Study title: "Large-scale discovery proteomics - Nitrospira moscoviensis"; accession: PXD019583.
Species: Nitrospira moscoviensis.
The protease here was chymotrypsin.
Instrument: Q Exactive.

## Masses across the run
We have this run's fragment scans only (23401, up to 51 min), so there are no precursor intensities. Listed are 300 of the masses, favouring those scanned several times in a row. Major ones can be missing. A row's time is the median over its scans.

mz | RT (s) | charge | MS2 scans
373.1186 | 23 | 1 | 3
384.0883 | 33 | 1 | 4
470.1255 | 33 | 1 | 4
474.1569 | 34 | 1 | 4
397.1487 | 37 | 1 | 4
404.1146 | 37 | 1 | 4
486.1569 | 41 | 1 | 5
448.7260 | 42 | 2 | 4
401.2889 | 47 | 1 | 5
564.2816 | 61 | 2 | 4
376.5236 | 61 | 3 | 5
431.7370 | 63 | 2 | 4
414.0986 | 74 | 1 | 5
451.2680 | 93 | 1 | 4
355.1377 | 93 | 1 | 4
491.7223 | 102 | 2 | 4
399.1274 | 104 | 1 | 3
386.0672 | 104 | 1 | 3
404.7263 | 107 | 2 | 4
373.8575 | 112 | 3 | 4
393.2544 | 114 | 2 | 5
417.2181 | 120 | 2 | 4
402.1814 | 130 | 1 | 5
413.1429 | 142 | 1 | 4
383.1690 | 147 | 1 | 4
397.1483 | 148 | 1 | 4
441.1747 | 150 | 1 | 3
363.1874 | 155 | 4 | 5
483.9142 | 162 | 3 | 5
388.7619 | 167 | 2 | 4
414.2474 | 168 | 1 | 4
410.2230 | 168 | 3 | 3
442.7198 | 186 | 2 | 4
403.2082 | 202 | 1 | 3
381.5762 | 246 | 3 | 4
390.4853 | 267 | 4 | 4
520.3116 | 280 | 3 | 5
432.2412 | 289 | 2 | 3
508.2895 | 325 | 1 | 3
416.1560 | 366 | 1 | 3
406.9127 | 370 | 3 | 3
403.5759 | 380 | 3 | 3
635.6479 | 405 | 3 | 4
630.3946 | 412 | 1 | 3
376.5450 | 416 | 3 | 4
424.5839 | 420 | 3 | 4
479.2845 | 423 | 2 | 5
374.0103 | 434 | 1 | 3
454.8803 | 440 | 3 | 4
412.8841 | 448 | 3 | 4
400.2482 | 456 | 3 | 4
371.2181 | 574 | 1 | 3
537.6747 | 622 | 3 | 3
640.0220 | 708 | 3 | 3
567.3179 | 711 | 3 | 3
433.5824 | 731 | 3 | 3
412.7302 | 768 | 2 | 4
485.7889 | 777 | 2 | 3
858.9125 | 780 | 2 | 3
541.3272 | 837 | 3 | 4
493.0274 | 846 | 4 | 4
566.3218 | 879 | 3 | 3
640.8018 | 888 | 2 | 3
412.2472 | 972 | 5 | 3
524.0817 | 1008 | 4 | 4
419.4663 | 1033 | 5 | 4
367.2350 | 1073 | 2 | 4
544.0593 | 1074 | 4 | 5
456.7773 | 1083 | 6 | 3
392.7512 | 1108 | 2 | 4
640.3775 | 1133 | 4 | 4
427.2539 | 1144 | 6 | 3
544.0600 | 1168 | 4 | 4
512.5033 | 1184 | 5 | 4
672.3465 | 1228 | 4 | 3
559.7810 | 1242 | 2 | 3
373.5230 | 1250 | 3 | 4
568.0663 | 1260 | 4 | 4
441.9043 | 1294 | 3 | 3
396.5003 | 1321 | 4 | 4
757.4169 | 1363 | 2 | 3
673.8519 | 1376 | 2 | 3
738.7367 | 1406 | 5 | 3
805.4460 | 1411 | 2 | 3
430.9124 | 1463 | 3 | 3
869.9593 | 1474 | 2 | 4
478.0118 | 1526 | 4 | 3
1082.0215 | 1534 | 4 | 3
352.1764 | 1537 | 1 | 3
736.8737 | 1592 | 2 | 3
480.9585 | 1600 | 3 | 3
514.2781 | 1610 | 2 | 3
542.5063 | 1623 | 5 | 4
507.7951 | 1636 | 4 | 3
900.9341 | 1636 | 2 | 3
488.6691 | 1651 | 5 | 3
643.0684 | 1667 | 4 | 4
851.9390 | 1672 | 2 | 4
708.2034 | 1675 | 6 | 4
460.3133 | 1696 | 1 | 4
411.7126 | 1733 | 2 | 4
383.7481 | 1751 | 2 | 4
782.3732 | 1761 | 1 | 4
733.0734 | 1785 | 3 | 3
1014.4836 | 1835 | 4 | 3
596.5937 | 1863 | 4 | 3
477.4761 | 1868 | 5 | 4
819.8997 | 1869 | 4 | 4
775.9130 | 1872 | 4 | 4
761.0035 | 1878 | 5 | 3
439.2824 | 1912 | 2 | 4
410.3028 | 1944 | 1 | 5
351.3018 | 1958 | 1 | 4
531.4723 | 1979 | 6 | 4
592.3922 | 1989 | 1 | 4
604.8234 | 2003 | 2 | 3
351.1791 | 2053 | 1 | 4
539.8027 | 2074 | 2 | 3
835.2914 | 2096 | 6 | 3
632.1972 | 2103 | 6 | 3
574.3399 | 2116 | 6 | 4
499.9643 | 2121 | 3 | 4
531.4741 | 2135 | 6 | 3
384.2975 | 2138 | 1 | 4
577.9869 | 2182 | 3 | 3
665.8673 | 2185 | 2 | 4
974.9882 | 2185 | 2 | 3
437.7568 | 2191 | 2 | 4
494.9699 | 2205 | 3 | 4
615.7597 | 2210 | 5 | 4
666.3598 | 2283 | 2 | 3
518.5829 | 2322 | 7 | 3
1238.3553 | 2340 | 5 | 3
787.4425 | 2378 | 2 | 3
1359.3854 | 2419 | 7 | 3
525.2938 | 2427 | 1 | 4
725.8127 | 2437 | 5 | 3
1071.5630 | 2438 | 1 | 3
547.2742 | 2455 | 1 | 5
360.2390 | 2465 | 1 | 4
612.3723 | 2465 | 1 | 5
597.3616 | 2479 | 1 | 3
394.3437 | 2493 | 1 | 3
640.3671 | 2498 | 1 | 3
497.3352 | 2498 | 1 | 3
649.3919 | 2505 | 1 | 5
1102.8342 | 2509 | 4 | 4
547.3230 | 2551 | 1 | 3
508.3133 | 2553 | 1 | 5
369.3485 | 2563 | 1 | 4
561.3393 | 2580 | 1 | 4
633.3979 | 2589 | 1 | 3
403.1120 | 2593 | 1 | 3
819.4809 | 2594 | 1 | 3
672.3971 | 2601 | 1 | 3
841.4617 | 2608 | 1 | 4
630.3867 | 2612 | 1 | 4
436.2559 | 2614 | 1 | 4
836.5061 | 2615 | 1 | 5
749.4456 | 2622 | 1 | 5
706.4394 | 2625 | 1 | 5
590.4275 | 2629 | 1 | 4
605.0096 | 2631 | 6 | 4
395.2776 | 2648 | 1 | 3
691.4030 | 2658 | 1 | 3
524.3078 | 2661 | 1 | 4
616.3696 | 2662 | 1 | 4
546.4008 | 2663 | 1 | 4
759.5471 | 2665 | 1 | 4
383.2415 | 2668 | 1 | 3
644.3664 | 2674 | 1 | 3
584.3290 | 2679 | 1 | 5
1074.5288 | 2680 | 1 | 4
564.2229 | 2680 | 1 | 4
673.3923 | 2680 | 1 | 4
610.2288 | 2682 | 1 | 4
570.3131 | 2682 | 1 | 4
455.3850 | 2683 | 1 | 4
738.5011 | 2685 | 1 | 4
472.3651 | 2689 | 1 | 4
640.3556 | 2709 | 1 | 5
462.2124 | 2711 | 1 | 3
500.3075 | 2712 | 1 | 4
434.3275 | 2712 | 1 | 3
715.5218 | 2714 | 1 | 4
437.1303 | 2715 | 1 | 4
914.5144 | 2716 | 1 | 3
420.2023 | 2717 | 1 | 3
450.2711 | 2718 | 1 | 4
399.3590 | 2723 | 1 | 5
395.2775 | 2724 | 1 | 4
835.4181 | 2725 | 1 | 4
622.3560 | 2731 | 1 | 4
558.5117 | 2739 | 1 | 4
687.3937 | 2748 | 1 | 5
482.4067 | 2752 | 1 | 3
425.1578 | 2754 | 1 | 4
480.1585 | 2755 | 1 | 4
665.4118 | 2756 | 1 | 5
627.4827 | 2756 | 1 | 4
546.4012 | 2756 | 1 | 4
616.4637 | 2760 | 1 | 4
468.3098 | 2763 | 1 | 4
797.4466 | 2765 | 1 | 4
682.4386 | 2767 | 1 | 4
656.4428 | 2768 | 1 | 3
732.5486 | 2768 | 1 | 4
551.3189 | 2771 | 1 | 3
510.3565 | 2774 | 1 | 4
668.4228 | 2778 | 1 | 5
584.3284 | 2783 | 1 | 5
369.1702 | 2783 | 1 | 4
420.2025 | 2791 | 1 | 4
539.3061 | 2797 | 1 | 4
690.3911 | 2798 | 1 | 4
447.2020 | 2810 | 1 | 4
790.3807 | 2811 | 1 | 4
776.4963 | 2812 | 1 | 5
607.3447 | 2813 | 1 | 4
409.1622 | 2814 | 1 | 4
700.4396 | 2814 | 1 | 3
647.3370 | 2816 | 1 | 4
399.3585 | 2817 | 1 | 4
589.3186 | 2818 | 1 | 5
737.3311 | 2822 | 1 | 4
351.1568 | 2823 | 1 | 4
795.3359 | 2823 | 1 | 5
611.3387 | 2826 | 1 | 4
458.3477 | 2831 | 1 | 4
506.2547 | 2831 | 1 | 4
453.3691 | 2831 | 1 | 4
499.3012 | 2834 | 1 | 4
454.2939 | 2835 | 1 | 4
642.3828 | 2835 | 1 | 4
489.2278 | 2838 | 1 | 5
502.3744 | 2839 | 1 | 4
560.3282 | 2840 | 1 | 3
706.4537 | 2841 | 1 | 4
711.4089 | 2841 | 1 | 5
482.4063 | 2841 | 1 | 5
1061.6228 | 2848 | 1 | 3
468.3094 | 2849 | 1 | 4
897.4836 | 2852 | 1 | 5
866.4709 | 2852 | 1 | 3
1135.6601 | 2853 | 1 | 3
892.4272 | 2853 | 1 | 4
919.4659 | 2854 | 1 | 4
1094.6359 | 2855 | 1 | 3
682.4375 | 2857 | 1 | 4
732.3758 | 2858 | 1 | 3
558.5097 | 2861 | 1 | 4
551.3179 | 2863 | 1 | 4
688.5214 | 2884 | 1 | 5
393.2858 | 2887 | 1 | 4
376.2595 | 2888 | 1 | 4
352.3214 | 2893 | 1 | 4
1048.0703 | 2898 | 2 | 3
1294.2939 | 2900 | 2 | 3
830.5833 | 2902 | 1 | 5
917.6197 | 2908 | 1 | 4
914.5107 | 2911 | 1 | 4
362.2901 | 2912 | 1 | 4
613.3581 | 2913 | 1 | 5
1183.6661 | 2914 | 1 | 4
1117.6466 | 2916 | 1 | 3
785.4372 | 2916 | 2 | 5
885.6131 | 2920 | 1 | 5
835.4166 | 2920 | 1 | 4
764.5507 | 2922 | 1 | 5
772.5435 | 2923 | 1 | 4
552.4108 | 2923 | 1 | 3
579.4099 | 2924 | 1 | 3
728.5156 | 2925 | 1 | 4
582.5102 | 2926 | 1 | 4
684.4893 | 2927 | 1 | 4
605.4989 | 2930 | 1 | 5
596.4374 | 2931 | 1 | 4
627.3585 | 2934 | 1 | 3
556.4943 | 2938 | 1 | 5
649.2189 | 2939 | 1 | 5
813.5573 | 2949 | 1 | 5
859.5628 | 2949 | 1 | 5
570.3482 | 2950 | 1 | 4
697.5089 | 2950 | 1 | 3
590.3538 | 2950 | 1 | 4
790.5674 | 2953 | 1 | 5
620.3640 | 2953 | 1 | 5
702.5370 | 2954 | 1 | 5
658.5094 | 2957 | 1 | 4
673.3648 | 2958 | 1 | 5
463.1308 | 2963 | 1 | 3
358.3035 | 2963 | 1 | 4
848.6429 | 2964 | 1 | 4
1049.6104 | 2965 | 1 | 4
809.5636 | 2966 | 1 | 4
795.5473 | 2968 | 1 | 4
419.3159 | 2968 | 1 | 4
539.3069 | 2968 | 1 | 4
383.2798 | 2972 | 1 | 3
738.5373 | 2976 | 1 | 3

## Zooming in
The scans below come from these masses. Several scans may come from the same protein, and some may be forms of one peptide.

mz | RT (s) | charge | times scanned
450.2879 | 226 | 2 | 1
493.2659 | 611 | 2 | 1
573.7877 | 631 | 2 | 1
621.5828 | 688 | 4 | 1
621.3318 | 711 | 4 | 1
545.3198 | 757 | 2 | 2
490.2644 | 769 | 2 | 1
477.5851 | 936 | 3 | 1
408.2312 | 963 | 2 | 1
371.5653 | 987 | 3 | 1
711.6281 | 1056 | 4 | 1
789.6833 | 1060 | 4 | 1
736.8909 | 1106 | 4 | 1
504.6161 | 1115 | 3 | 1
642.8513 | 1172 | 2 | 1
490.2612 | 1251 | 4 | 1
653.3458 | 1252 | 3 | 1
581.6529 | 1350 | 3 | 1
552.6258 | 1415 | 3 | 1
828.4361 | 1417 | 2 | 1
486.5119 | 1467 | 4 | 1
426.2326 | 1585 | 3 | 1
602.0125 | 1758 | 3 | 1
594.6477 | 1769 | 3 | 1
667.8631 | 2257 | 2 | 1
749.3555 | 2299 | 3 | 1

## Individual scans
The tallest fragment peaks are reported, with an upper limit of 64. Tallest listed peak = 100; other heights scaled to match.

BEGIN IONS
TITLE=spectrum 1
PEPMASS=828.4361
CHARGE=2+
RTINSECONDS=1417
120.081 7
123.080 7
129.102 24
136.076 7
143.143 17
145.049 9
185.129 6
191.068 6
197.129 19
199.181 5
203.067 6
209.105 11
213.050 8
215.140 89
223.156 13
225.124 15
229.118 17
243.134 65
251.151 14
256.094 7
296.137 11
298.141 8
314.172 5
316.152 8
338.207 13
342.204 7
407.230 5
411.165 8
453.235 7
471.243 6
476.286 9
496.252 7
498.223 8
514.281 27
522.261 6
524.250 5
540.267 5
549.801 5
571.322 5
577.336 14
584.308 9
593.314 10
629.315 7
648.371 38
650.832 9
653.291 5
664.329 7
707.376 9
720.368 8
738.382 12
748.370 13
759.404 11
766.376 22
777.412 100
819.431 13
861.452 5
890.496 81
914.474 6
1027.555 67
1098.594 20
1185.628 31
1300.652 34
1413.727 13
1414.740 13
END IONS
Peak labels: 777.412 y7, 215.140 a2, 890.496 y8, 1027.555 y9, 243.134 b2, 648.371 y6, 1300.652 y12, 1185.628 y11, 514.281 y9++, 766.376 b7, 1098.594 y10, 229.118 int. LD, 225.124 b2-H2O, 577.336 y5, 251.151 int. HI, 1414.740 y13 M+1, 223.156 int. HI-CO, 819.431 precursor-H2O++, 748.370 b7-H2O, 338.207 b3-H2O, 1413.727 y13, 738.382 a7, 759.404 y7-H2O, 209.105 int. AH, 296.137 int. SAH, 593.314 y11++, 584.308 y11-H2O++, 650.832 y12++, 476.286 y4, 707.376 y13++, 411.165 int. DSAH, 298.141 int. LDS-H2O, 316.152 int. LDS, 629.315 b6, 453.235 b4-H2O, 342.204 int. LLD, 203.067 int. DS, 471.243 b4, 540.267 b10++, 861.452 b8-H2O, 314.172 int. IEA, 549.801 y10++
Call: ELLDSAHIEATRSTL - high
Source protein: ATP synthase subunit delta (atpH, A0A0K2G789)

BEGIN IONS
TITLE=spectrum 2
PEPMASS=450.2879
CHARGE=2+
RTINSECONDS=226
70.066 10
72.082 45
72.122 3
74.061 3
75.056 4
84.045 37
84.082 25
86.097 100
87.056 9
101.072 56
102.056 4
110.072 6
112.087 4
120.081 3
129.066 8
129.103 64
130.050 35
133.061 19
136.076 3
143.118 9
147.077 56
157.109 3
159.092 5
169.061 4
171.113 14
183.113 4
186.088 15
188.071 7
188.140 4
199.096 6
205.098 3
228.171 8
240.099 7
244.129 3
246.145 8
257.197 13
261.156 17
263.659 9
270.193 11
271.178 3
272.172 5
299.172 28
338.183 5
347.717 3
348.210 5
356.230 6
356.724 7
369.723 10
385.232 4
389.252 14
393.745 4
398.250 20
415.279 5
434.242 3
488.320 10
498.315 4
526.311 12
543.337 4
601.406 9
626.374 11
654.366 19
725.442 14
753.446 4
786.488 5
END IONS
Peak labels: 86.097 Imm-L/I, 101.072 Imm-Q, 72.082 Imm-V, 84.045 Imm-Q-NH3, 299.172 b3, 84.082 Imm-K-NH3, 133.061 y1, 261.156 y2, 389.252 y3, 171.113 b2, 488.320 y4, 601.406 y5, 87.056 Imm-N, 143.118 a2, 356.724 y6-NH3++, 786.488 y7, 393.745 y7++, 385.232 y7-NH3++, 244.129 y2-NH3, 271.178 a3
Call: LGQLVKKN - high
Source protein: ATP synthase subunit delta (atpH, A0A0K2G789)

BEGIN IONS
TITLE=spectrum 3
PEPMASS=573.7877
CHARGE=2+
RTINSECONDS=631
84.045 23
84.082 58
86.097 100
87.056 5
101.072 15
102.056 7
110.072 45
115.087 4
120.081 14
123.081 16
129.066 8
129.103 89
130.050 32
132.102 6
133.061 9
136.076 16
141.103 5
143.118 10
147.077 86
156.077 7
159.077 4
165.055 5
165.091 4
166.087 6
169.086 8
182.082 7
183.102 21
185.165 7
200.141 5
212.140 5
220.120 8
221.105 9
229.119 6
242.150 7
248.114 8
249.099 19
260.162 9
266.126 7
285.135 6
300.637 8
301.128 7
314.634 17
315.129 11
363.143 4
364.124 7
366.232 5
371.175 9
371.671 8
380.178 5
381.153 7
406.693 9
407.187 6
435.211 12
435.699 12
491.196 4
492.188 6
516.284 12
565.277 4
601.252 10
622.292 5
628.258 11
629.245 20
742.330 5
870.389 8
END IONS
Peak labels: 86.097 Imm-L/I, 147.077 y1, 110.072 Imm-H, 130.050 y1-NH3, 84.045 Imm-Q-NH3, 629.245 b6-NH3, 249.099 b2-NH3, 314.634 b6-H2O++, 101.072 a1, 435.699 b9-NH3++, 628.258 b6-H2O, 315.129 b6-NH3++, 260.162 y2, 371.175 b7-H2O++, 406.693 b8-H2O++, 870.389 b9-NH3, 248.114 b2-H2O, 371.671 b7-NH3++, 129.066 y1-H2O, 381.153 b3, 242.150 y2-H2O, 364.124 b3-NH3, 266.126 b2, 492.188 b5-NH3, 407.187 b8-NH3++, 380.178 b7++, 742.330 b7-NH3, 491.196 b5-H2O, 363.143 b3-H2O, 565.277 precursor-NH3++
Call: QHDAGHLAGLQ - high
Source protein: ATP synthase subunit delta (atpH, A0A0K2G789)

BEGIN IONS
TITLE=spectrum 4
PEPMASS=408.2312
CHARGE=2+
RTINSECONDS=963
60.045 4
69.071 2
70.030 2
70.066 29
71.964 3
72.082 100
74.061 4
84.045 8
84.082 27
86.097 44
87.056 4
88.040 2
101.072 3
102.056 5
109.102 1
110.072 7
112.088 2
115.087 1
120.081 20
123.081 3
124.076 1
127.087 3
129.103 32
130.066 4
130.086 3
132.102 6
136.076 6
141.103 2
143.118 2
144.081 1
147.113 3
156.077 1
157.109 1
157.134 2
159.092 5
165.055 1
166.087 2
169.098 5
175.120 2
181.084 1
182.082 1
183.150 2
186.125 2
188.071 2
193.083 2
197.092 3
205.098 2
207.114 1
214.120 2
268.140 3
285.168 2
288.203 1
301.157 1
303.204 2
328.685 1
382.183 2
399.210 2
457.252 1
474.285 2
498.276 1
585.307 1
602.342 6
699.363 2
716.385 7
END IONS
Peak labels: 72.082 Imm-V, 86.097 Imm-L/I, 129.103 a2, 84.045 Imm-Q-NH3, 716.385 y6, 602.342 y4, 159.092 Imm-W, 101.072 Imm-Q, 474.285 y3, 112.088 Imm-R-NH3, 699.363 y6-NH3, 399.210 int. GGQR, 214.120 b3, 186.125 a3, 285.168 int. QR, 205.098 y1, 498.276 b5, 457.252 y3-NH3
Call: VGGQRLW - medium
Source protein: Protochlamydia outer membrane protein domain-containing protein (NITMOv2_2417, A0A0K2GE02), if the peptide is right

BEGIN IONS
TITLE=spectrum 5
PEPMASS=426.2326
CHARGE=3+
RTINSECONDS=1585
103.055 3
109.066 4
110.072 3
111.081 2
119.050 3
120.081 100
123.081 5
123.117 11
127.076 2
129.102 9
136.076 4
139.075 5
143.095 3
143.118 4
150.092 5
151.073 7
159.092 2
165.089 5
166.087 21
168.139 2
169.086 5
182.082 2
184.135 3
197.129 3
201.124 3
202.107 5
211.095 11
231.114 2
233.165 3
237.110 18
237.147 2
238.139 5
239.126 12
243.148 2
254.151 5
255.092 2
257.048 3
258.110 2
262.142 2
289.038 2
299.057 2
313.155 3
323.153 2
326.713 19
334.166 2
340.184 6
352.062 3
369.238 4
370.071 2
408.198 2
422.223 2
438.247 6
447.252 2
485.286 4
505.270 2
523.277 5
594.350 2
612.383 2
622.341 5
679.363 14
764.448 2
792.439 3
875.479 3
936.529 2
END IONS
Peak labels: 120.081 Imm-F, 166.087 y1, 679.363 b7, 438.247 b9-H2O++, 340.184 b7++, 139.075 b2-NH3++, 622.341 b6, 523.277 b5, 313.155 y2, 110.072 Imm-H, 875.479 b9-H2O, 792.439 b8, 201.124 int. TV, 764.448 a8, 334.166 b3-NH3, 447.252 b9++, 594.350 a6, 505.270 b5-H2O, 262.142 b5++, 422.223 b4
Call: RHGATVGLTAFF - high
Source protein: Protochlamydia outer membrane protein domain-containing protein (NITMOv2_2417, A0A0K2GE02)

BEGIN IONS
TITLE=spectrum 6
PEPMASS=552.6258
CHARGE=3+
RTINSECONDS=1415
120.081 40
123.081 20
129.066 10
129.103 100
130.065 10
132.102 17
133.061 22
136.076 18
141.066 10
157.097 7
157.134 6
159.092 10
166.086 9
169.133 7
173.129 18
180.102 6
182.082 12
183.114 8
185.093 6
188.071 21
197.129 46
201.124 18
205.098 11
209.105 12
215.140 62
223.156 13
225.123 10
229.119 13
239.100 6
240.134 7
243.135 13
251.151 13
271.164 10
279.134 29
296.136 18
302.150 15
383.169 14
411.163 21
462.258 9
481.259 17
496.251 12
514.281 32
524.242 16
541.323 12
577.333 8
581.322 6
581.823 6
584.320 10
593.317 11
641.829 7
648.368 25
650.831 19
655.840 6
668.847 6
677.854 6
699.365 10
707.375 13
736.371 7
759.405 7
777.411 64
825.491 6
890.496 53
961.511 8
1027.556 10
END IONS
Same neutral mass as scan 1, in a different charge state and at about the same time. Shared peaks include that scan's y6, y7, y8, y9, y9++, y11++, y12++ and y13++.
Peak labels: 777.411 y7, 215.140 a2, 890.496 y8, 514.281 y9++, 648.368 y6, 411.163 int. DSAH, 650.831 y12++, 296.136 int. SAH, 132.102 y1, 243.135 b2, 707.375 y13++, 593.317 y11++, 1027.556 y9, 225.123 b2-H2O, 577.333 y5, 759.405 y7-H2O, 641.829 y12-H2O++, 668.847 b12++
Call: ELLDSAHIEATRSTL - high
Source protein: ATP synthase subunit delta (atpH, A0A0K2G789)

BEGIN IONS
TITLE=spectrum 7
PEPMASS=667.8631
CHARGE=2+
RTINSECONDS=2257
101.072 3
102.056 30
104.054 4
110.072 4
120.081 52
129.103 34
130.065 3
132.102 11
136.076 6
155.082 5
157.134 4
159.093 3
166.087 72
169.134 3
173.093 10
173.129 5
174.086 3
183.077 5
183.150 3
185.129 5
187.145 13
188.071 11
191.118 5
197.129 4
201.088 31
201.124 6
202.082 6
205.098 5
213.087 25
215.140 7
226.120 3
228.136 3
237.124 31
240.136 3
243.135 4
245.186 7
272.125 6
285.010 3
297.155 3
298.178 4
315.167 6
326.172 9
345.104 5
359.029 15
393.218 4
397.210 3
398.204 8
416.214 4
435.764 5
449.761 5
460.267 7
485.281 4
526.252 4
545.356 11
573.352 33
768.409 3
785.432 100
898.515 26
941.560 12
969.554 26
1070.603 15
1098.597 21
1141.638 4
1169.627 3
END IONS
Peak labels: 785.432 b7, 166.087 y1, 120.081 Imm-F, 573.352 b5, 201.088 int. AE, 237.124 y2, 102.056 Imm-E, 898.515 b8, 969.554 b9, 213.087 int. PD, 1098.597 b10, 1070.603 a10, 941.560 a9, 545.356 a5, 173.093 int. AE-CO, 326.172 int. LPD, 460.267 b4, 272.125 int. AEA, 205.098 int. GF, 185.129 int. IA, 449.761 b8++, 183.077 int. AE-H2O, 485.281 b9++, 1141.638 a11, 526.252 int. PDIAE, 157.134 int. IA-CO, 393.218 b7++, 768.409 b7-NH3, 1169.627 b11, 397.210 int. PDIA
Call: RVGFLPDIAEAF - high
Source protein: ATP synthase subunit delta (atpH, A0A0K2G789)

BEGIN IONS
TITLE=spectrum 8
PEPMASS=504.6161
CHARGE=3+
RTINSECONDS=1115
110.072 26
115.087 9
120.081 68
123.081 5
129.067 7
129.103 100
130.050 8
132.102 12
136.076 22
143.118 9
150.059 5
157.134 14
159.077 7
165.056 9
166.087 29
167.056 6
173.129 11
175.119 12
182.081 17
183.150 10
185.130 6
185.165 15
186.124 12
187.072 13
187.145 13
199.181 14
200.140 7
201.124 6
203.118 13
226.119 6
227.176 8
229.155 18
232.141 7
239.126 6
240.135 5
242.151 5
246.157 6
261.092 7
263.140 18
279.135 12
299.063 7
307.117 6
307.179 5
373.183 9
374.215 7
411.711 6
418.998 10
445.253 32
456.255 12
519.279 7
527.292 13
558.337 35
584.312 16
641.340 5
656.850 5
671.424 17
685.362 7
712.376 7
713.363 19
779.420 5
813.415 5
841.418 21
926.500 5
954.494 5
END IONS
Peak labels: 558.337 y5, 445.253 y4, 841.418 b8, 713.363 b7, 671.424 y6, 584.312 b6, 527.292 b5, 175.119 y1, 456.255 b4, 685.362 a7, 374.215 y3, 246.157 y2, 242.151 int. IAG, 954.494 b9
Call: RDAIAGEQIIAQAR - high
Source protein: Uncharacterized protein (NITMOv2_3785, A0A0K2GGW2)

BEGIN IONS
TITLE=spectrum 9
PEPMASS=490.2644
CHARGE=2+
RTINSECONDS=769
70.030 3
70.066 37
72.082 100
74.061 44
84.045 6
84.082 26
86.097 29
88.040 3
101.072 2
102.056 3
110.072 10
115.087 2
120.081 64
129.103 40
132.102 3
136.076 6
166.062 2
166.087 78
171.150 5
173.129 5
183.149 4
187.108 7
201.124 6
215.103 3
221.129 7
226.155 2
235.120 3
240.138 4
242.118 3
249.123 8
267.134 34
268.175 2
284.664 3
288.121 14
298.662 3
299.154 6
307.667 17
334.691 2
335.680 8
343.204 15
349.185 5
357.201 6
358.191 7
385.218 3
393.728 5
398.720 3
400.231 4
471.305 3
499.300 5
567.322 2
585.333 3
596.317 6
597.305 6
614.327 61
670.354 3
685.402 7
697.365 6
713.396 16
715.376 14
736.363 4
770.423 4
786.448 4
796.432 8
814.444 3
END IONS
Peak labels: 72.082 Imm-V, 166.087 y1, 120.081 Imm-F, 614.327 b5, 74.061 Imm-T, 267.134 y2, 84.082 Imm-K-NH3, 307.667 b5++, 713.396 b6, 249.123 y2-H2O, 796.432 b7-H2O, 187.108 int. DV-CO, 685.402 a6, 357.201 b6++, 299.154 b5-NH3++, 597.305 b5-NH3, 596.317 b5-H2O, 201.124 int. VT, 499.300 b4, 173.129 int. VT-CO, 400.231 b3, 786.448 a7, 398.720 b7-H2O++, 471.305 a4, 814.444 b7, 298.662 b5-H2O++, 215.103 int. DV, 88.040 Imm-D, 268.175 b2-NH3
Call: KRDVDVTF - high
Source protein: ATP synthase subunit delta (atpH, A0A0K2G789)

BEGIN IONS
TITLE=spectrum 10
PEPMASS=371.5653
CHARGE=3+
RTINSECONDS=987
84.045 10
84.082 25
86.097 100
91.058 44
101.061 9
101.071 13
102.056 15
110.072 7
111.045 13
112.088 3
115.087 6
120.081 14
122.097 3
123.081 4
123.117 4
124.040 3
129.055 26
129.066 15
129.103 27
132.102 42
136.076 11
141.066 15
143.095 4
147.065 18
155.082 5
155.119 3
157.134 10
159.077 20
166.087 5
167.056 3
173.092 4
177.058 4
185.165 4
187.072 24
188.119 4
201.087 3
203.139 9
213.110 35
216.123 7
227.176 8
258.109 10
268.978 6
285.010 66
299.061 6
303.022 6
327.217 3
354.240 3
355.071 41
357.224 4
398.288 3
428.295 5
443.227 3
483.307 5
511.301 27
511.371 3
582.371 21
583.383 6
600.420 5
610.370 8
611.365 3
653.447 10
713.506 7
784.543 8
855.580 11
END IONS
Peak labels: 86.097 Imm-L/I, 132.102 y1, 84.082 Imm-K-NH3, 102.056 Imm-E, 129.066 b2, 101.071 a2, 855.580 y8, 84.045 Imm-E-H2O, 258.109 b3, 203.139 y2, 784.543 y7, 713.506 y6, 600.420 y5, 428.295 y8++, 398.288 int. RIK, 511.371 int. IRIK, 112.088 Imm-R-NH3
Call: AGEAAIRIKAL - high
Source protein: Uncharacterized protein (NITMOv2_3779, A0A0K2GGT6)

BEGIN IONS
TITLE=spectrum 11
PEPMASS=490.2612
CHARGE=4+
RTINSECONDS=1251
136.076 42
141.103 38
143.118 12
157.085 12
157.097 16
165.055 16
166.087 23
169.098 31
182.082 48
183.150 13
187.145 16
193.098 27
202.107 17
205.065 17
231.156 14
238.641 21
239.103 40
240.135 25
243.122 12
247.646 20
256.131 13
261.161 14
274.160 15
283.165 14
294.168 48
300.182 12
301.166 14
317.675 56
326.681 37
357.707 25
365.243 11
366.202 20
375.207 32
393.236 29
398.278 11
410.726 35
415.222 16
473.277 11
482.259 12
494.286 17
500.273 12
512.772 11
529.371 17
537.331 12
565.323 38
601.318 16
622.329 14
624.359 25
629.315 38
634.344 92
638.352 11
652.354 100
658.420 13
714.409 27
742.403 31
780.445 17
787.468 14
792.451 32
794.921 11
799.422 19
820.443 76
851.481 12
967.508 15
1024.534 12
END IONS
Peak labels: 652.354 b6, 634.344 b6-H2O, 820.443 b8, 317.675 b6-H2O++, 294.168 b2, 565.323 b5, 141.103 int. PA-CO, 326.681 b6++, 410.726 b8++, 375.207 b7++, 792.451 a8, 169.098 int. PA, 393.236 b3, 624.359 a6, 238.641 b4-H2O++, 366.202 b7-H2O++, 247.646 b4++, 205.065 int. GM(+15.99), 494.286 b4, 529.371 y5, 157.097 int. GV, 967.508 b9, 274.160 b5-H2O++, 283.165 b5++, 658.420 y6, 256.131 int. ASP, 500.273 int. EEKI, 1024.534 b10, 512.772 b10++, 398.278 int. KIGV, 365.243 a3
Call: RHVTASPAFGM(+15.99)EEKIGVL - high
Source protein: ATP synthase subunit delta (atpH, A0A0K2G789)

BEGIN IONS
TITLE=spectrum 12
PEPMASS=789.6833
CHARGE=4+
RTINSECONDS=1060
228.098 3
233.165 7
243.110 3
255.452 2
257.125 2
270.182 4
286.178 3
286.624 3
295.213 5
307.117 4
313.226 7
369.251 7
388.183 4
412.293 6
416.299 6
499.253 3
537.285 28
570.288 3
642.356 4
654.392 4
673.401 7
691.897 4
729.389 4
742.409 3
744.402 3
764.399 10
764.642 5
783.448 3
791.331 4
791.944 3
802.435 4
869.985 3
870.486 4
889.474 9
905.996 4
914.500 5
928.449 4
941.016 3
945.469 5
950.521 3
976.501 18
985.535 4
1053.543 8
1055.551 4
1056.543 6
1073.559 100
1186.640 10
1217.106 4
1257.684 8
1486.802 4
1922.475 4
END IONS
Peak labels: 1073.559 y9, 537.285 y9++, 976.501 y8, 1186.640 y10, 889.474 y7, 1257.684 y11, 313.226 b3, 673.401 y5, 412.293 b4, 1056.543 y9-NH3, 416.299 y3, 914.500 b18++, 295.213 b3-H2O, 691.897 b13++, 1055.551 y9-H2O, 642.356 b12++, 1486.802 y14, 905.996 b18-NH3++, 802.435 y6, 870.486 b17-H2O++ M+1, 985.535 b20++, 654.392 b6, 941.016 b19-H2O++, 742.409 b14++, 869.985 b17-H2O++, 791.944 b15++, 783.448 b15-NH3++, 243.110 int. NQ, 257.125 int. QQ
Call: AKLVNQSKGTQQVTVSSAAALPSSEQERIK - high
Source protein: ATP synthase subunit delta (atpH, A0A0K2G789)

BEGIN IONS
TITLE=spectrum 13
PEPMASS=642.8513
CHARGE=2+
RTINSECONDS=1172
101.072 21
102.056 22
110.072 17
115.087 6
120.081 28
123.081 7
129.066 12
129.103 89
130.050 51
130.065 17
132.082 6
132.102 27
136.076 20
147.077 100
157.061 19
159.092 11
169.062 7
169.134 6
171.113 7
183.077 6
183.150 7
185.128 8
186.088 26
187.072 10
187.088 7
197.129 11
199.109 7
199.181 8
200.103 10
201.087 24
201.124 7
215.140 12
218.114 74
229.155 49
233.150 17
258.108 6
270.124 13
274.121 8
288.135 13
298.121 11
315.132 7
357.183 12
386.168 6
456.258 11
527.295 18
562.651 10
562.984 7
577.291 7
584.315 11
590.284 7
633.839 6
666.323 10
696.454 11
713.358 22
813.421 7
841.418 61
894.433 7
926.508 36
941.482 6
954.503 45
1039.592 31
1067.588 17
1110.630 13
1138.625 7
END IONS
Relative to scan 8, this peptide measures about 227.14 Da lighter. Recurring here: that scan's b4, b5, b6, b7, b8 and b9. Shifted by that mass: that scan's y3 to 147.077 (y1 here), y4 to 218.114 (y2 here).
Peak labels: 147.077 y1, 218.114 y2, 841.418 b8, 130.050 y1-NH3, 954.503 b9, 926.508 a9, 1039.592 a10, 201.087 y2-NH3, 102.056 Imm-E, 713.358 b7, 101.072 Imm-Q, 527.295 b5, 1067.588 b10, 1110.630 a11, 357.183 b7++, 129.066 y1-H2O, 456.258 b4, 584.315 b6, 200.103 y2-H2O, 1138.625 b11, 813.421 a8, 315.132 int. GEQ, 258.108 int. AGE, 386.168 int. AGEQ, 633.839 precursor-H2O++
Call: RDAIAGEQIIAQ - high
Source protein: Uncharacterized protein (NITMOv2_3785, A0A0K2GGW2)

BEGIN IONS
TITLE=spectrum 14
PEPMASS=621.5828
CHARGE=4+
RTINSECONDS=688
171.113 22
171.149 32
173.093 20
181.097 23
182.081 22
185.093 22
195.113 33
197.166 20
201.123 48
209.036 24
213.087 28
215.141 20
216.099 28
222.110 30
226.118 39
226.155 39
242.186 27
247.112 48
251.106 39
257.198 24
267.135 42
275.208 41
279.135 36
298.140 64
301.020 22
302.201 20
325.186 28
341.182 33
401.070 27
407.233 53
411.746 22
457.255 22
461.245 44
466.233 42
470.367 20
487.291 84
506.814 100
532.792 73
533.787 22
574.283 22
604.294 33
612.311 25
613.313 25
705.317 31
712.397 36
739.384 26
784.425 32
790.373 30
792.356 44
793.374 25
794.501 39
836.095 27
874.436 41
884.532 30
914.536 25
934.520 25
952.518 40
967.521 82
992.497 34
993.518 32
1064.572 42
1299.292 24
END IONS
Peak labels: 487.291 y4, 967.521 y9, 532.792 y10++, 298.140 int. PAE, 201.123 a2, 1064.572 y10, 466.233 int. PAPAE, 275.208 y2, 952.518 b9, 712.397 y6, 341.182 int. PDK, 784.425 b7, 257.198 y2-H2O
Call: EVKKSPDPAPAEPAPPSAPQPDKK as its M+2 isotope - fairly high
Source protein: Uncharacterized protein (NITMOv2_3779, A0A0K2GGT6)

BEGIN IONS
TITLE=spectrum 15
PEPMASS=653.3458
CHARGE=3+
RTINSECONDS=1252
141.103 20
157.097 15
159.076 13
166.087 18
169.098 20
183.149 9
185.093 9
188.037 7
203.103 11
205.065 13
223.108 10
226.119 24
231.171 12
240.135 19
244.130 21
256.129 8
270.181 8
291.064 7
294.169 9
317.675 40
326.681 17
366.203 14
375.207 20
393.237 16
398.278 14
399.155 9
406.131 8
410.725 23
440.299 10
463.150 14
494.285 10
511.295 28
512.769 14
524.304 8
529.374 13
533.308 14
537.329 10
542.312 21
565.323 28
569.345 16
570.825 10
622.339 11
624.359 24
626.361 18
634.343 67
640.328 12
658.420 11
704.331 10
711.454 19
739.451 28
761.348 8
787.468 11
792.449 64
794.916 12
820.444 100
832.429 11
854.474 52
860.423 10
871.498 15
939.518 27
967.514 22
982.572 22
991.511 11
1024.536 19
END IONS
Same neutral mass as scan 11, in a different charge state and at about the same time. The peaks in common include scan 11's b7++, b8, b8++, b9, b10, b10++, y5 and y6.
Peak labels: 820.444 b8, 634.343 b6-H2O, 792.449 a8, 317.675 b6-H2O++, 565.323 b5, 939.518 a9, 410.725 b8++, 967.514 b9, 375.207 b7++, 1024.536 b10, 326.681 b6++, 393.237 b3, 512.769 b10++, 398.278 int. KIGV, 463.150 int. GM(+15.99)EE, 366.203 b7-H2O++, 529.374 y5, 231.171 y2, 991.511 y9, 787.468 y7, 658.420 y6, 494.285 b4, 537.329 a5, 294.169 b2, 256.129 int. ASP, 406.131 int. M(+15.99)EE, 270.181 y3-H2O
Call: RHVTASPAFGM(+15.99)EEKIGVL - high
Source protein: ATP synthase subunit delta (atpH, A0A0K2G789)

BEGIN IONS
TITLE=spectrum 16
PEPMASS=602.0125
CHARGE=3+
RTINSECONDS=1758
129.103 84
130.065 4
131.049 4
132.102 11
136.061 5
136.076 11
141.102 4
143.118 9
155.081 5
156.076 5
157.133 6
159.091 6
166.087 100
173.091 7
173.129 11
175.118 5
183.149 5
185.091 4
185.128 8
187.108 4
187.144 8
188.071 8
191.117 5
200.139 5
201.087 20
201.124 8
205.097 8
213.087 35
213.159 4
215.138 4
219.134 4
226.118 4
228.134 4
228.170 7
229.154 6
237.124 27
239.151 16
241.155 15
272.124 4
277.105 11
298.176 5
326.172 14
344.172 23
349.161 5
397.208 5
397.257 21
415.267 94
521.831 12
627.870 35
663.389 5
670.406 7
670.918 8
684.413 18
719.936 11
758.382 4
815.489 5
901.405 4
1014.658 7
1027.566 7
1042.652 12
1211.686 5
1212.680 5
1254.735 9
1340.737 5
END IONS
Compared with scan 7, the neutral mass is about 469.30 Da heavier. Recurring here: that scan's y1 and y2. Moved by the same mass, divided by the ion's charge: scan 7's b5 to 1042.652 (b9 here), b7 to 1254.735 (b11 here), b7++ to 627.870 (b11++ here), b8++ to 684.413 (b12++ here), b9++ to 719.936 (b13++ here).
Peak labels: 166.087 y1, 627.870 b11++, 237.124 y2, 684.413 b12++, 326.172 int. LPD, 1042.652 b9, 521.831 b9++, 719.936 b13++, 1254.735 b11, 228.170 b2, 1014.658 a9, 397.208 int. PDIA, 272.124 int. AEA
Call: VKKNRVGFLPDIAEAF - fairly high
Source protein: ATP synthase subunit delta (atpH, A0A0K2G789)

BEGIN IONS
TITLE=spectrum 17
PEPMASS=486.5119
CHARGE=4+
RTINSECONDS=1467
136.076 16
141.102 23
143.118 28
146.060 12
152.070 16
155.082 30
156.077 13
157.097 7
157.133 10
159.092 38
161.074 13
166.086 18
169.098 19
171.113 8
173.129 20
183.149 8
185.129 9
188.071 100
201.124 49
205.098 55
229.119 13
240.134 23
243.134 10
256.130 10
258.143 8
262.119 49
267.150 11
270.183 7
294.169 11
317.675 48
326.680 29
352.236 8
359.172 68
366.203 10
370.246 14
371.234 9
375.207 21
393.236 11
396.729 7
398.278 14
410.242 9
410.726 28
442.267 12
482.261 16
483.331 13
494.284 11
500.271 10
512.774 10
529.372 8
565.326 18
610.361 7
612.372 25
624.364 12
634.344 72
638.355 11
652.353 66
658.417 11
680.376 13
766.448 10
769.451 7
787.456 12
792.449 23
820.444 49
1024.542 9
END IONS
Peak labels: 634.344 b6-H2O, 652.353 b6, 820.444 b8, 317.675 b6-H2O++, 326.680 b6++, 410.726 b8++, 792.449 a8, 375.207 b7++, 565.326 b5, 398.278 int. KIGV, 787.456 y7, 494.284 b4, 294.169 b2, 658.417 y6, 393.236 b3, 500.271 int. EEKI, 366.203 b7-H2O++, 256.130 int. ASP, 512.774 b10++, 1024.542 b10, 529.372 y5, 270.183 y3-H2O, 769.451 y7-H2O
Call: RHVTASPAFGMEEKIGVL as its M+1 isotope - high
Source protein: ATP synthase subunit delta (atpH, A0A0K2G789)

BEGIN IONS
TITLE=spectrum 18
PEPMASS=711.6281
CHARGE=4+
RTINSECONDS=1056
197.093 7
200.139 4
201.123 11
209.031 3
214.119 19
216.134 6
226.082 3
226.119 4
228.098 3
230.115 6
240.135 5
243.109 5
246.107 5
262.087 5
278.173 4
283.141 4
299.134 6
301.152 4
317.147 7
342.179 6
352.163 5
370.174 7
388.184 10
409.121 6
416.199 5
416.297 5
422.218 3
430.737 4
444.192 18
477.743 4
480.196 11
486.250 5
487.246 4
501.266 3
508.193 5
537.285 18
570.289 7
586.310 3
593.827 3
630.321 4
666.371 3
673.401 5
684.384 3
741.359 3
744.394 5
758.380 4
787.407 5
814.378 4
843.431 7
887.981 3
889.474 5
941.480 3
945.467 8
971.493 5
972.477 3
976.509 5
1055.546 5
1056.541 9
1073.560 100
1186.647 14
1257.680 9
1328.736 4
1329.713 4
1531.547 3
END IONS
Compared with scan 12, the neutral mass is about 312.22 Da lighter. Shared peaks include scan 12's y3, y5, y7, y8, y9, y9++, y10 and y11. Shifted by that mass, divided by the ion's charge: that scan's b6 to 342.179 (b3 here), b12++ to 486.250 (b9++ here), b14++ to 586.310 (b11++ here).
Peak labels: 1073.560 y9, 214.119 b2, 537.285 y9++, 1186.647 y10, 201.123 int. VT, 1257.680 y11, 1056.541 y9-NH3, 317.147 int. SSAA, 843.431 b8, 197.093 b2-NH3, 230.115 int. TQ, 216.134 int. SK, 342.179 b3, 246.107 int. SSA, 971.493 b9, 976.509 y8, 1055.546 y9-H2O, 243.109 int. NQ, 889.474 y7, 486.250 b9++, 673.401 y5, 416.297 y3, 787.407 y15++, 1328.736 y12, 477.743 b9-NH3++, 301.152 int. SAAA, 200.139 y3-NH3++, 586.310 b11++, 228.098 int. SSA-H2O, 422.218 b8++, 593.827 y10++
Call: VNQSKGTQQVTVSSAAALPSSEQERIK - high
Source protein: ATP synthase subunit delta (atpH, A0A0K2G789)

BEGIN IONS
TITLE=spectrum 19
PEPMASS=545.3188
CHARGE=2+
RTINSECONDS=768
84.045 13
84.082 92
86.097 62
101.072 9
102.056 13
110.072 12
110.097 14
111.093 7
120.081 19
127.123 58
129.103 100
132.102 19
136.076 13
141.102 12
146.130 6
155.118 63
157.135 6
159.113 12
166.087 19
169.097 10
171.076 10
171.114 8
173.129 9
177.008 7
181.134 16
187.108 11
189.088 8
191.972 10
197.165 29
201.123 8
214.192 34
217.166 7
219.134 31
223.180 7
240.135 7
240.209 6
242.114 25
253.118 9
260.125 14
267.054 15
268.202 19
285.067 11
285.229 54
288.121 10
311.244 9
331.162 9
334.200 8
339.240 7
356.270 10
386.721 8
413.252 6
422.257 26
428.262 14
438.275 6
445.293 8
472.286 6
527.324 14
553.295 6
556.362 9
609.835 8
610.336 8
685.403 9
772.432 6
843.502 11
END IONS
Peak labels: 84.082 Imm-K-NH3, 86.097 Imm-L/I, 219.134 y2, 132.102 y1, 428.262 b4, 102.056 Imm-E, 84.045 Imm-E-H2O, 556.362 b5, 685.403 b6, 334.200 b6-H2O++, 386.721 b7++, 201.123 y2-H2O, 772.432 b7
Call: SRALKESVSL - fairly high
Source protein: ATP synthase subunit delta (atpH, A0A0K2G789)

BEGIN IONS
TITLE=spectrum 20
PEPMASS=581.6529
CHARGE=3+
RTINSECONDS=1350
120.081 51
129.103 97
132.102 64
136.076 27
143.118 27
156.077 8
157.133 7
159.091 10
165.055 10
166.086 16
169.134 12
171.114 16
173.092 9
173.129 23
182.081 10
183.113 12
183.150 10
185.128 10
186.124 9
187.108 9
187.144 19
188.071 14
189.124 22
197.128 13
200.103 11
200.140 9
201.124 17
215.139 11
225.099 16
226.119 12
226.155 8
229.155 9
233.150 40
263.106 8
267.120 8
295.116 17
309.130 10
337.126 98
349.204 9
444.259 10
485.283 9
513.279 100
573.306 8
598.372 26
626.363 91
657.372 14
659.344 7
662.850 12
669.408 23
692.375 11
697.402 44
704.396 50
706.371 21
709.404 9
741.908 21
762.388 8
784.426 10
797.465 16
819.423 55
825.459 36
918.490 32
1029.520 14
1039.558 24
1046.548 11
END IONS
Peak labels: 513.279 b5, 626.363 b6, 132.102 y1, 819.423 y7, 704.396 y6, 697.402 b7, 233.150 y2, 825.459 b8, 918.490 y8, 143.118 int. VA-CO, 598.372 a6, 1039.558 b10, 669.408 a7, 173.129 int. VT-CO, 706.371 b13++, 201.124 int. VT, 171.114 int. VA, 797.465 a8, 1029.520 y9-NH3, 662.850 b12++, 183.113 int. VT-H2O, 215.139 y2-H2O, 200.103 int. AQ, 1046.548 y9, 444.259 int. RSVT, 185.128 int. LA, 485.283 a5, 187.108 int. SV, 349.204 b7++, 157.133 int. LA-CO
Call: RVAGELAQVDERSVTL - high
Source protein: Ribosome maturation factor RimP (yhbC, A0A0K2GJ05)

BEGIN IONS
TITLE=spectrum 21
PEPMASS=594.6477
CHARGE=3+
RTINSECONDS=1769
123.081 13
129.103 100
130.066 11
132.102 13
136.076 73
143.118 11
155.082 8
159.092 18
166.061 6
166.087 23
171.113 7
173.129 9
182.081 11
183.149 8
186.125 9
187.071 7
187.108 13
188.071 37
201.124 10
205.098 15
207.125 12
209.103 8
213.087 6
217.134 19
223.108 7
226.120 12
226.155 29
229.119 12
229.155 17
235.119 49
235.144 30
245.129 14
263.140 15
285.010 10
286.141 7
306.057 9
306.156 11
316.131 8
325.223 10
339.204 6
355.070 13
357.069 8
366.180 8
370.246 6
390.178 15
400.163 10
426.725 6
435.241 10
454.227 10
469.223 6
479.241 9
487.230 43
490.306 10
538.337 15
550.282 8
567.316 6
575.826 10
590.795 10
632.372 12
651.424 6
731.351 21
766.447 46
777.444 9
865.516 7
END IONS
Peak labels: 136.076 Imm-Y, 766.447 b8, 487.230 y4, 731.351 y6, 538.337 b6, 390.178 y3, 226.120 int. GPA, 306.156 int. PHA, 182.081 y1, 479.241 int. PFPH, 550.282 int. PFPHA, 366.180 y6++, 865.516 b9, 286.141 int. DVA, 370.246 b4, 339.204 int. ALGP, 567.316 int. PALDVA, 651.424 b7, 469.223 y4-H2O
Call: KALGPALDVADPFPHAY - high
Source protein: Ribosome maturation factor RimP (yhbC, A0A0K2GJ05)

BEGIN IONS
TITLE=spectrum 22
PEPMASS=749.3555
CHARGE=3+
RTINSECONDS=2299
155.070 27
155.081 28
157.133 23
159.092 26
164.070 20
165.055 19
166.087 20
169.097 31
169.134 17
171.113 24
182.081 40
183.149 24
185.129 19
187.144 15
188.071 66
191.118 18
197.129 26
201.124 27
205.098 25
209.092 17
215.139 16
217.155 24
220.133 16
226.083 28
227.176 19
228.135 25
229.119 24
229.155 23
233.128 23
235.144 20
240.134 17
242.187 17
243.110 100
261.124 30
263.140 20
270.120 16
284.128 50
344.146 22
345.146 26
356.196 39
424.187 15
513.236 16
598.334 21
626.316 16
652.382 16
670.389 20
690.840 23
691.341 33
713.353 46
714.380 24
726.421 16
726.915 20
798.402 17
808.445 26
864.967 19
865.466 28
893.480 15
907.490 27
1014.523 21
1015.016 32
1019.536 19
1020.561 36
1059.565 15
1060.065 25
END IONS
Peak labels: no assignments
Call: unidentified

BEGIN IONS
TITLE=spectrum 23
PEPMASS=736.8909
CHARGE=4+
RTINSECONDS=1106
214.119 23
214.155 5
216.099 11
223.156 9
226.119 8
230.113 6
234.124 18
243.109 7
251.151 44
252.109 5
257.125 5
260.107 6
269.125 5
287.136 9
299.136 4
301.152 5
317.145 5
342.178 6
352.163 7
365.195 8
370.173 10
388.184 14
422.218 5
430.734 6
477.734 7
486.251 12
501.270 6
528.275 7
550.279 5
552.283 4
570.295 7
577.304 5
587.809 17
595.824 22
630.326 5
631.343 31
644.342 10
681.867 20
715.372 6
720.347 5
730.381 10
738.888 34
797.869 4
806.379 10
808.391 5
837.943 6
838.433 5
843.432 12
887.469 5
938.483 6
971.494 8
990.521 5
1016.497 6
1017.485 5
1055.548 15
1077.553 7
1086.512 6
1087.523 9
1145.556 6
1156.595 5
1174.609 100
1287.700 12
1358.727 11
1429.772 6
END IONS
Compared with scan 18, this peptide measures about 101.05 Da heavier. Recurring here: that scan's b2, b3, b8, b8++, b9 and b9++. Shifted by that mass, divided by the ion's charge: that scan's y7 to 990.521 (y8 here), y8 to 1077.553 (y9 here), y9 to 1174.609 (y10 here), y9++ to 587.809 (y10++ here), y10 to 1287.700 (y11 here).
Peak labels: 1174.609 y10, 214.119 b2, 587.809 y10++, 1287.700 y11, 843.432 b8, 486.251 b9++, 1358.727 y12, 644.342 y11++, 287.136 int. GTQ, 971.494 b9, 1077.553 y9, 477.734 b9-NH3++, 342.178 b3, 837.943 y16++, 230.113 int. SAA, 1429.772 y13, 715.372 b7, 1156.595 y10-H2O, 577.304 b11-H2O++, 301.152 int. SAAA, 990.521 y8, 269.125 int. GTQ-H2O, 317.145 int. SSAA, 422.218 b8++, 887.469 y17++
Call: VNQSKGTQQVTVSSAAALPSSEQERIKT - fairly high
Source protein: ATP synthase subunit delta (atpH, A0A0K2G789)

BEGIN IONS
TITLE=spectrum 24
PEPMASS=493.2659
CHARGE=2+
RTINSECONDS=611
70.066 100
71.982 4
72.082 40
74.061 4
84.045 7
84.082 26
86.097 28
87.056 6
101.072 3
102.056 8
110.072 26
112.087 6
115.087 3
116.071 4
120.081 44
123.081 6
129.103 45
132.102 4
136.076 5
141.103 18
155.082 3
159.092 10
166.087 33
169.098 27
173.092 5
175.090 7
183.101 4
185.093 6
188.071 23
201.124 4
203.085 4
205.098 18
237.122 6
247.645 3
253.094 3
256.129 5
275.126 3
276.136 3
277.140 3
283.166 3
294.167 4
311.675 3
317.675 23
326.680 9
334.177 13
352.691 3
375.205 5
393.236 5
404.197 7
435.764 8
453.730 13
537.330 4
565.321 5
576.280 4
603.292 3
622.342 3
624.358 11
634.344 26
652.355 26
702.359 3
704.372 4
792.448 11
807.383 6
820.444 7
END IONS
Against scan 15, the neutral mass is about 972.50 Da lighter. Recurring here: that scan's b2, b3, b5, b6++, b7++ and b8.
Peak labels: 70.066 Imm-P, 120.081 Imm-F, 72.082 Imm-V, 166.087 y1, 169.098 int. PA, 110.072 Imm-H, 634.344 b6-H2O, 652.355 b6, 317.675 b6-H2O++, 141.103 int. PA-CO, 334.177 y3, 624.358 a6, 792.448 a8, 326.680 b6++, 820.444 b8, 237.122 y2, 185.093 int. SP, 112.087 Imm-R-NH3, 393.236 b3, 565.321 b5, 375.205 b7++, 256.129 int. ASP, 173.092 int. TA, 74.061 Imm-T, 537.330 a5, 294.167 b2, 201.124 int. VT, 277.140 b2-NH3, 155.082 int. TA-H2O, 247.645 b4++, 283.166 b5++
Call: RHVTASPAF - high
Source protein: ATP synthase subunit delta (atpH, A0A0K2G789)

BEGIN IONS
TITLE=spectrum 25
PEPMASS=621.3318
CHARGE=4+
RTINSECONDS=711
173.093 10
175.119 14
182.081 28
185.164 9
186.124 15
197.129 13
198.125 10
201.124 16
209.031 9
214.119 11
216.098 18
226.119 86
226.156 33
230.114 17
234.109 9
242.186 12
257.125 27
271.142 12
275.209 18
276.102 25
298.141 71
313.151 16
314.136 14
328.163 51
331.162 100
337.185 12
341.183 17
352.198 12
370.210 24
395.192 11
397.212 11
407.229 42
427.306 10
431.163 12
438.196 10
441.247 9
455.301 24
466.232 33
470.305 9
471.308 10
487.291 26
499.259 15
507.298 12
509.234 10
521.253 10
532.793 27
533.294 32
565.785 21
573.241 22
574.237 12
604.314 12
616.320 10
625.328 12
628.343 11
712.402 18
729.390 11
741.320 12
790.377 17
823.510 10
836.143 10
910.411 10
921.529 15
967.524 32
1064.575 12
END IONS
Peak labels: 533.294 y10++ M+1, 967.524 y9, 532.793 y10++, 487.291 y4, 275.209 y2, 712.402 y6, 201.124 a2, 1064.575 y10, 625.328 b12++, 616.320 b12-H2O++, 441.247 b8++
Call: EVKKSPDPAPAEPAPPSAPQPDKK as its M+1 isotope - fairly high
Source protein: Uncharacterized protein (NITMOv2_3779, A0A0K2GGT6)

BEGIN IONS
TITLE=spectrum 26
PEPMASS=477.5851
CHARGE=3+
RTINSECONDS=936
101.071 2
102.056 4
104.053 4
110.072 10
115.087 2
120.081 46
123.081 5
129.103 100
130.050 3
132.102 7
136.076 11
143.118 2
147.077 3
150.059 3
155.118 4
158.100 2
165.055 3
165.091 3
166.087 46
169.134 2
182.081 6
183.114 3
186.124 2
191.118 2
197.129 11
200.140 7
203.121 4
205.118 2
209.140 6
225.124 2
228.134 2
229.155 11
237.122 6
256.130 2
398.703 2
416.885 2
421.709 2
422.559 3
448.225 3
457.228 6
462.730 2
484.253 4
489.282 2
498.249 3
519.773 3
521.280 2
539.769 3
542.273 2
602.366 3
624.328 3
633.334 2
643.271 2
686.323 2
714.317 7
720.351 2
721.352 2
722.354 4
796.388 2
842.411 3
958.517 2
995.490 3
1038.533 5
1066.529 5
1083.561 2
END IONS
Peak labels: 166.087 y1, 120.081 Imm-F, 197.129 a2, 237.122 y2, 1066.529 b10, 1038.533 a10, 498.249 b9++, 624.328 b12-H2O++, 183.114 y3++, 995.490 b9, 539.769 y10++, 633.334 b12++, 398.703 b7++, 101.071 Imm-Q, 796.388 b7, 225.124 b2, 462.730 b8++
Call: (-17.03)-QLKGDRDQAAKAF - high
Source protein: Uncharacterized protein (NITMOv2_3779, A0A0K2GGT6)

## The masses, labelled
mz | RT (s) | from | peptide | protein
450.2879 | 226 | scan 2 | LGQLVKKN | atpH
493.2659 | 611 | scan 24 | RHVTASPAF | atpH
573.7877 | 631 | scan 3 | QHDAGHLAGLQ | atpH
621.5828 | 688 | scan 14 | EVKKSPDPAPAEPAPPSAPQPDKK as its M+2 isotope | Uncharacterized protein (A0A0K2GGT6)
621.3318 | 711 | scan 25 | EVKKSPDPAPAEPAPPSAPQPDKK as its M+1 isotope | Uncharacterized protein (A0A0K2GGT6)
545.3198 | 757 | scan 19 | SRALKESVSL | atpH
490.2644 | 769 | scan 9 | KRDVDVTF | atpH
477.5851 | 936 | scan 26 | (-17.03)-QLKGDRDQAAKAF | Uncharacterized protein (A0A0K2GGT6)
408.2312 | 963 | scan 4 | VGGQRLW (uncertain) | Protochlamydia outer membrane protein domain-containing protein (A0A0K2GE02), if the peptide is right
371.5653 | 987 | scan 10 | AGEAAIRIKAL | Uncharacterized protein (A0A0K2GGT6)
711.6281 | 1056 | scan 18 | VNQSKGTQQVTVSSAAALPSSEQERIK | atpH
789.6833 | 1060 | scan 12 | AKLVNQSKGTQQVTVSSAAALPSSEQERIK | atpH
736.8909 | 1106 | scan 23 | VNQSKGTQQVTVSSAAALPSSEQERIKT | atpH
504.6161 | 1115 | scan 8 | RDAIAGEQIIAQAR | Uncharacterized protein (A0A0K2GGW2)
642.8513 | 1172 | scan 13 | RDAIAGEQIIAQ | Uncharacterized protein (A0A0K2GGW2)
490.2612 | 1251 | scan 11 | RHVTASPAFGM(+15.99)EEKIGVL | atpH
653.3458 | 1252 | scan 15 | RHVTASPAFGM(+15.99)EEKIGVL | atpH
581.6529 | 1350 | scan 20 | RVAGELAQVDERSVTL | yhbC
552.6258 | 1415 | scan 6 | ELLDSAHIEATRSTL | atpH
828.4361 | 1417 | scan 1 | ELLDSAHIEATRSTL | atpH
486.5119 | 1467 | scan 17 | RHVTASPAFGMEEKIGVL as its M+1 isotope | atpH
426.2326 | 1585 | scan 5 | RHGATVGLTAFF | Protochlamydia outer membrane protein domain-containing protein (A0A0K2GE02)
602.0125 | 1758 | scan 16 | VKKNRVGFLPDIAEAF | atpH
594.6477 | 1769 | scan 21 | KALGPALDVADPFPHAY | yhbC
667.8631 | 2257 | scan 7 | RVGFLPDIAEAF | atpH
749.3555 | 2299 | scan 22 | unassigned | -

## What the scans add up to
- Scans 1, 2, 3, 6, 7, 9, 11, 12, 15, 16, 17, 18, 19, 23 and 24: 12 peptides of ATP synthase subunit delta (atpH, A0A0K2G789). These scans cover residues 35-49, 53-80, 97-147 and 154-172 of its 198 residues.
- Scans 8 and 13: 2 peptides of Uncharacterized protein (NITMOv2_3785, A0A0K2GGW2). These scans cover residues 32-45 of its 90 residues.
- Scans 10, 14, 25 and 26: 3 peptides of Uncharacterized protein (NITMOv2_3779, A0A0K2GGT6). These scans cover residues 161-173 and 222-256 of its 256 residues.
- Scans 20 and 21: 2 peptides of Ribosome maturation factor RimP (yhbC, A0A0K2GJ05). These scans cover residues 64-80 and 120-135 of its 163 residues.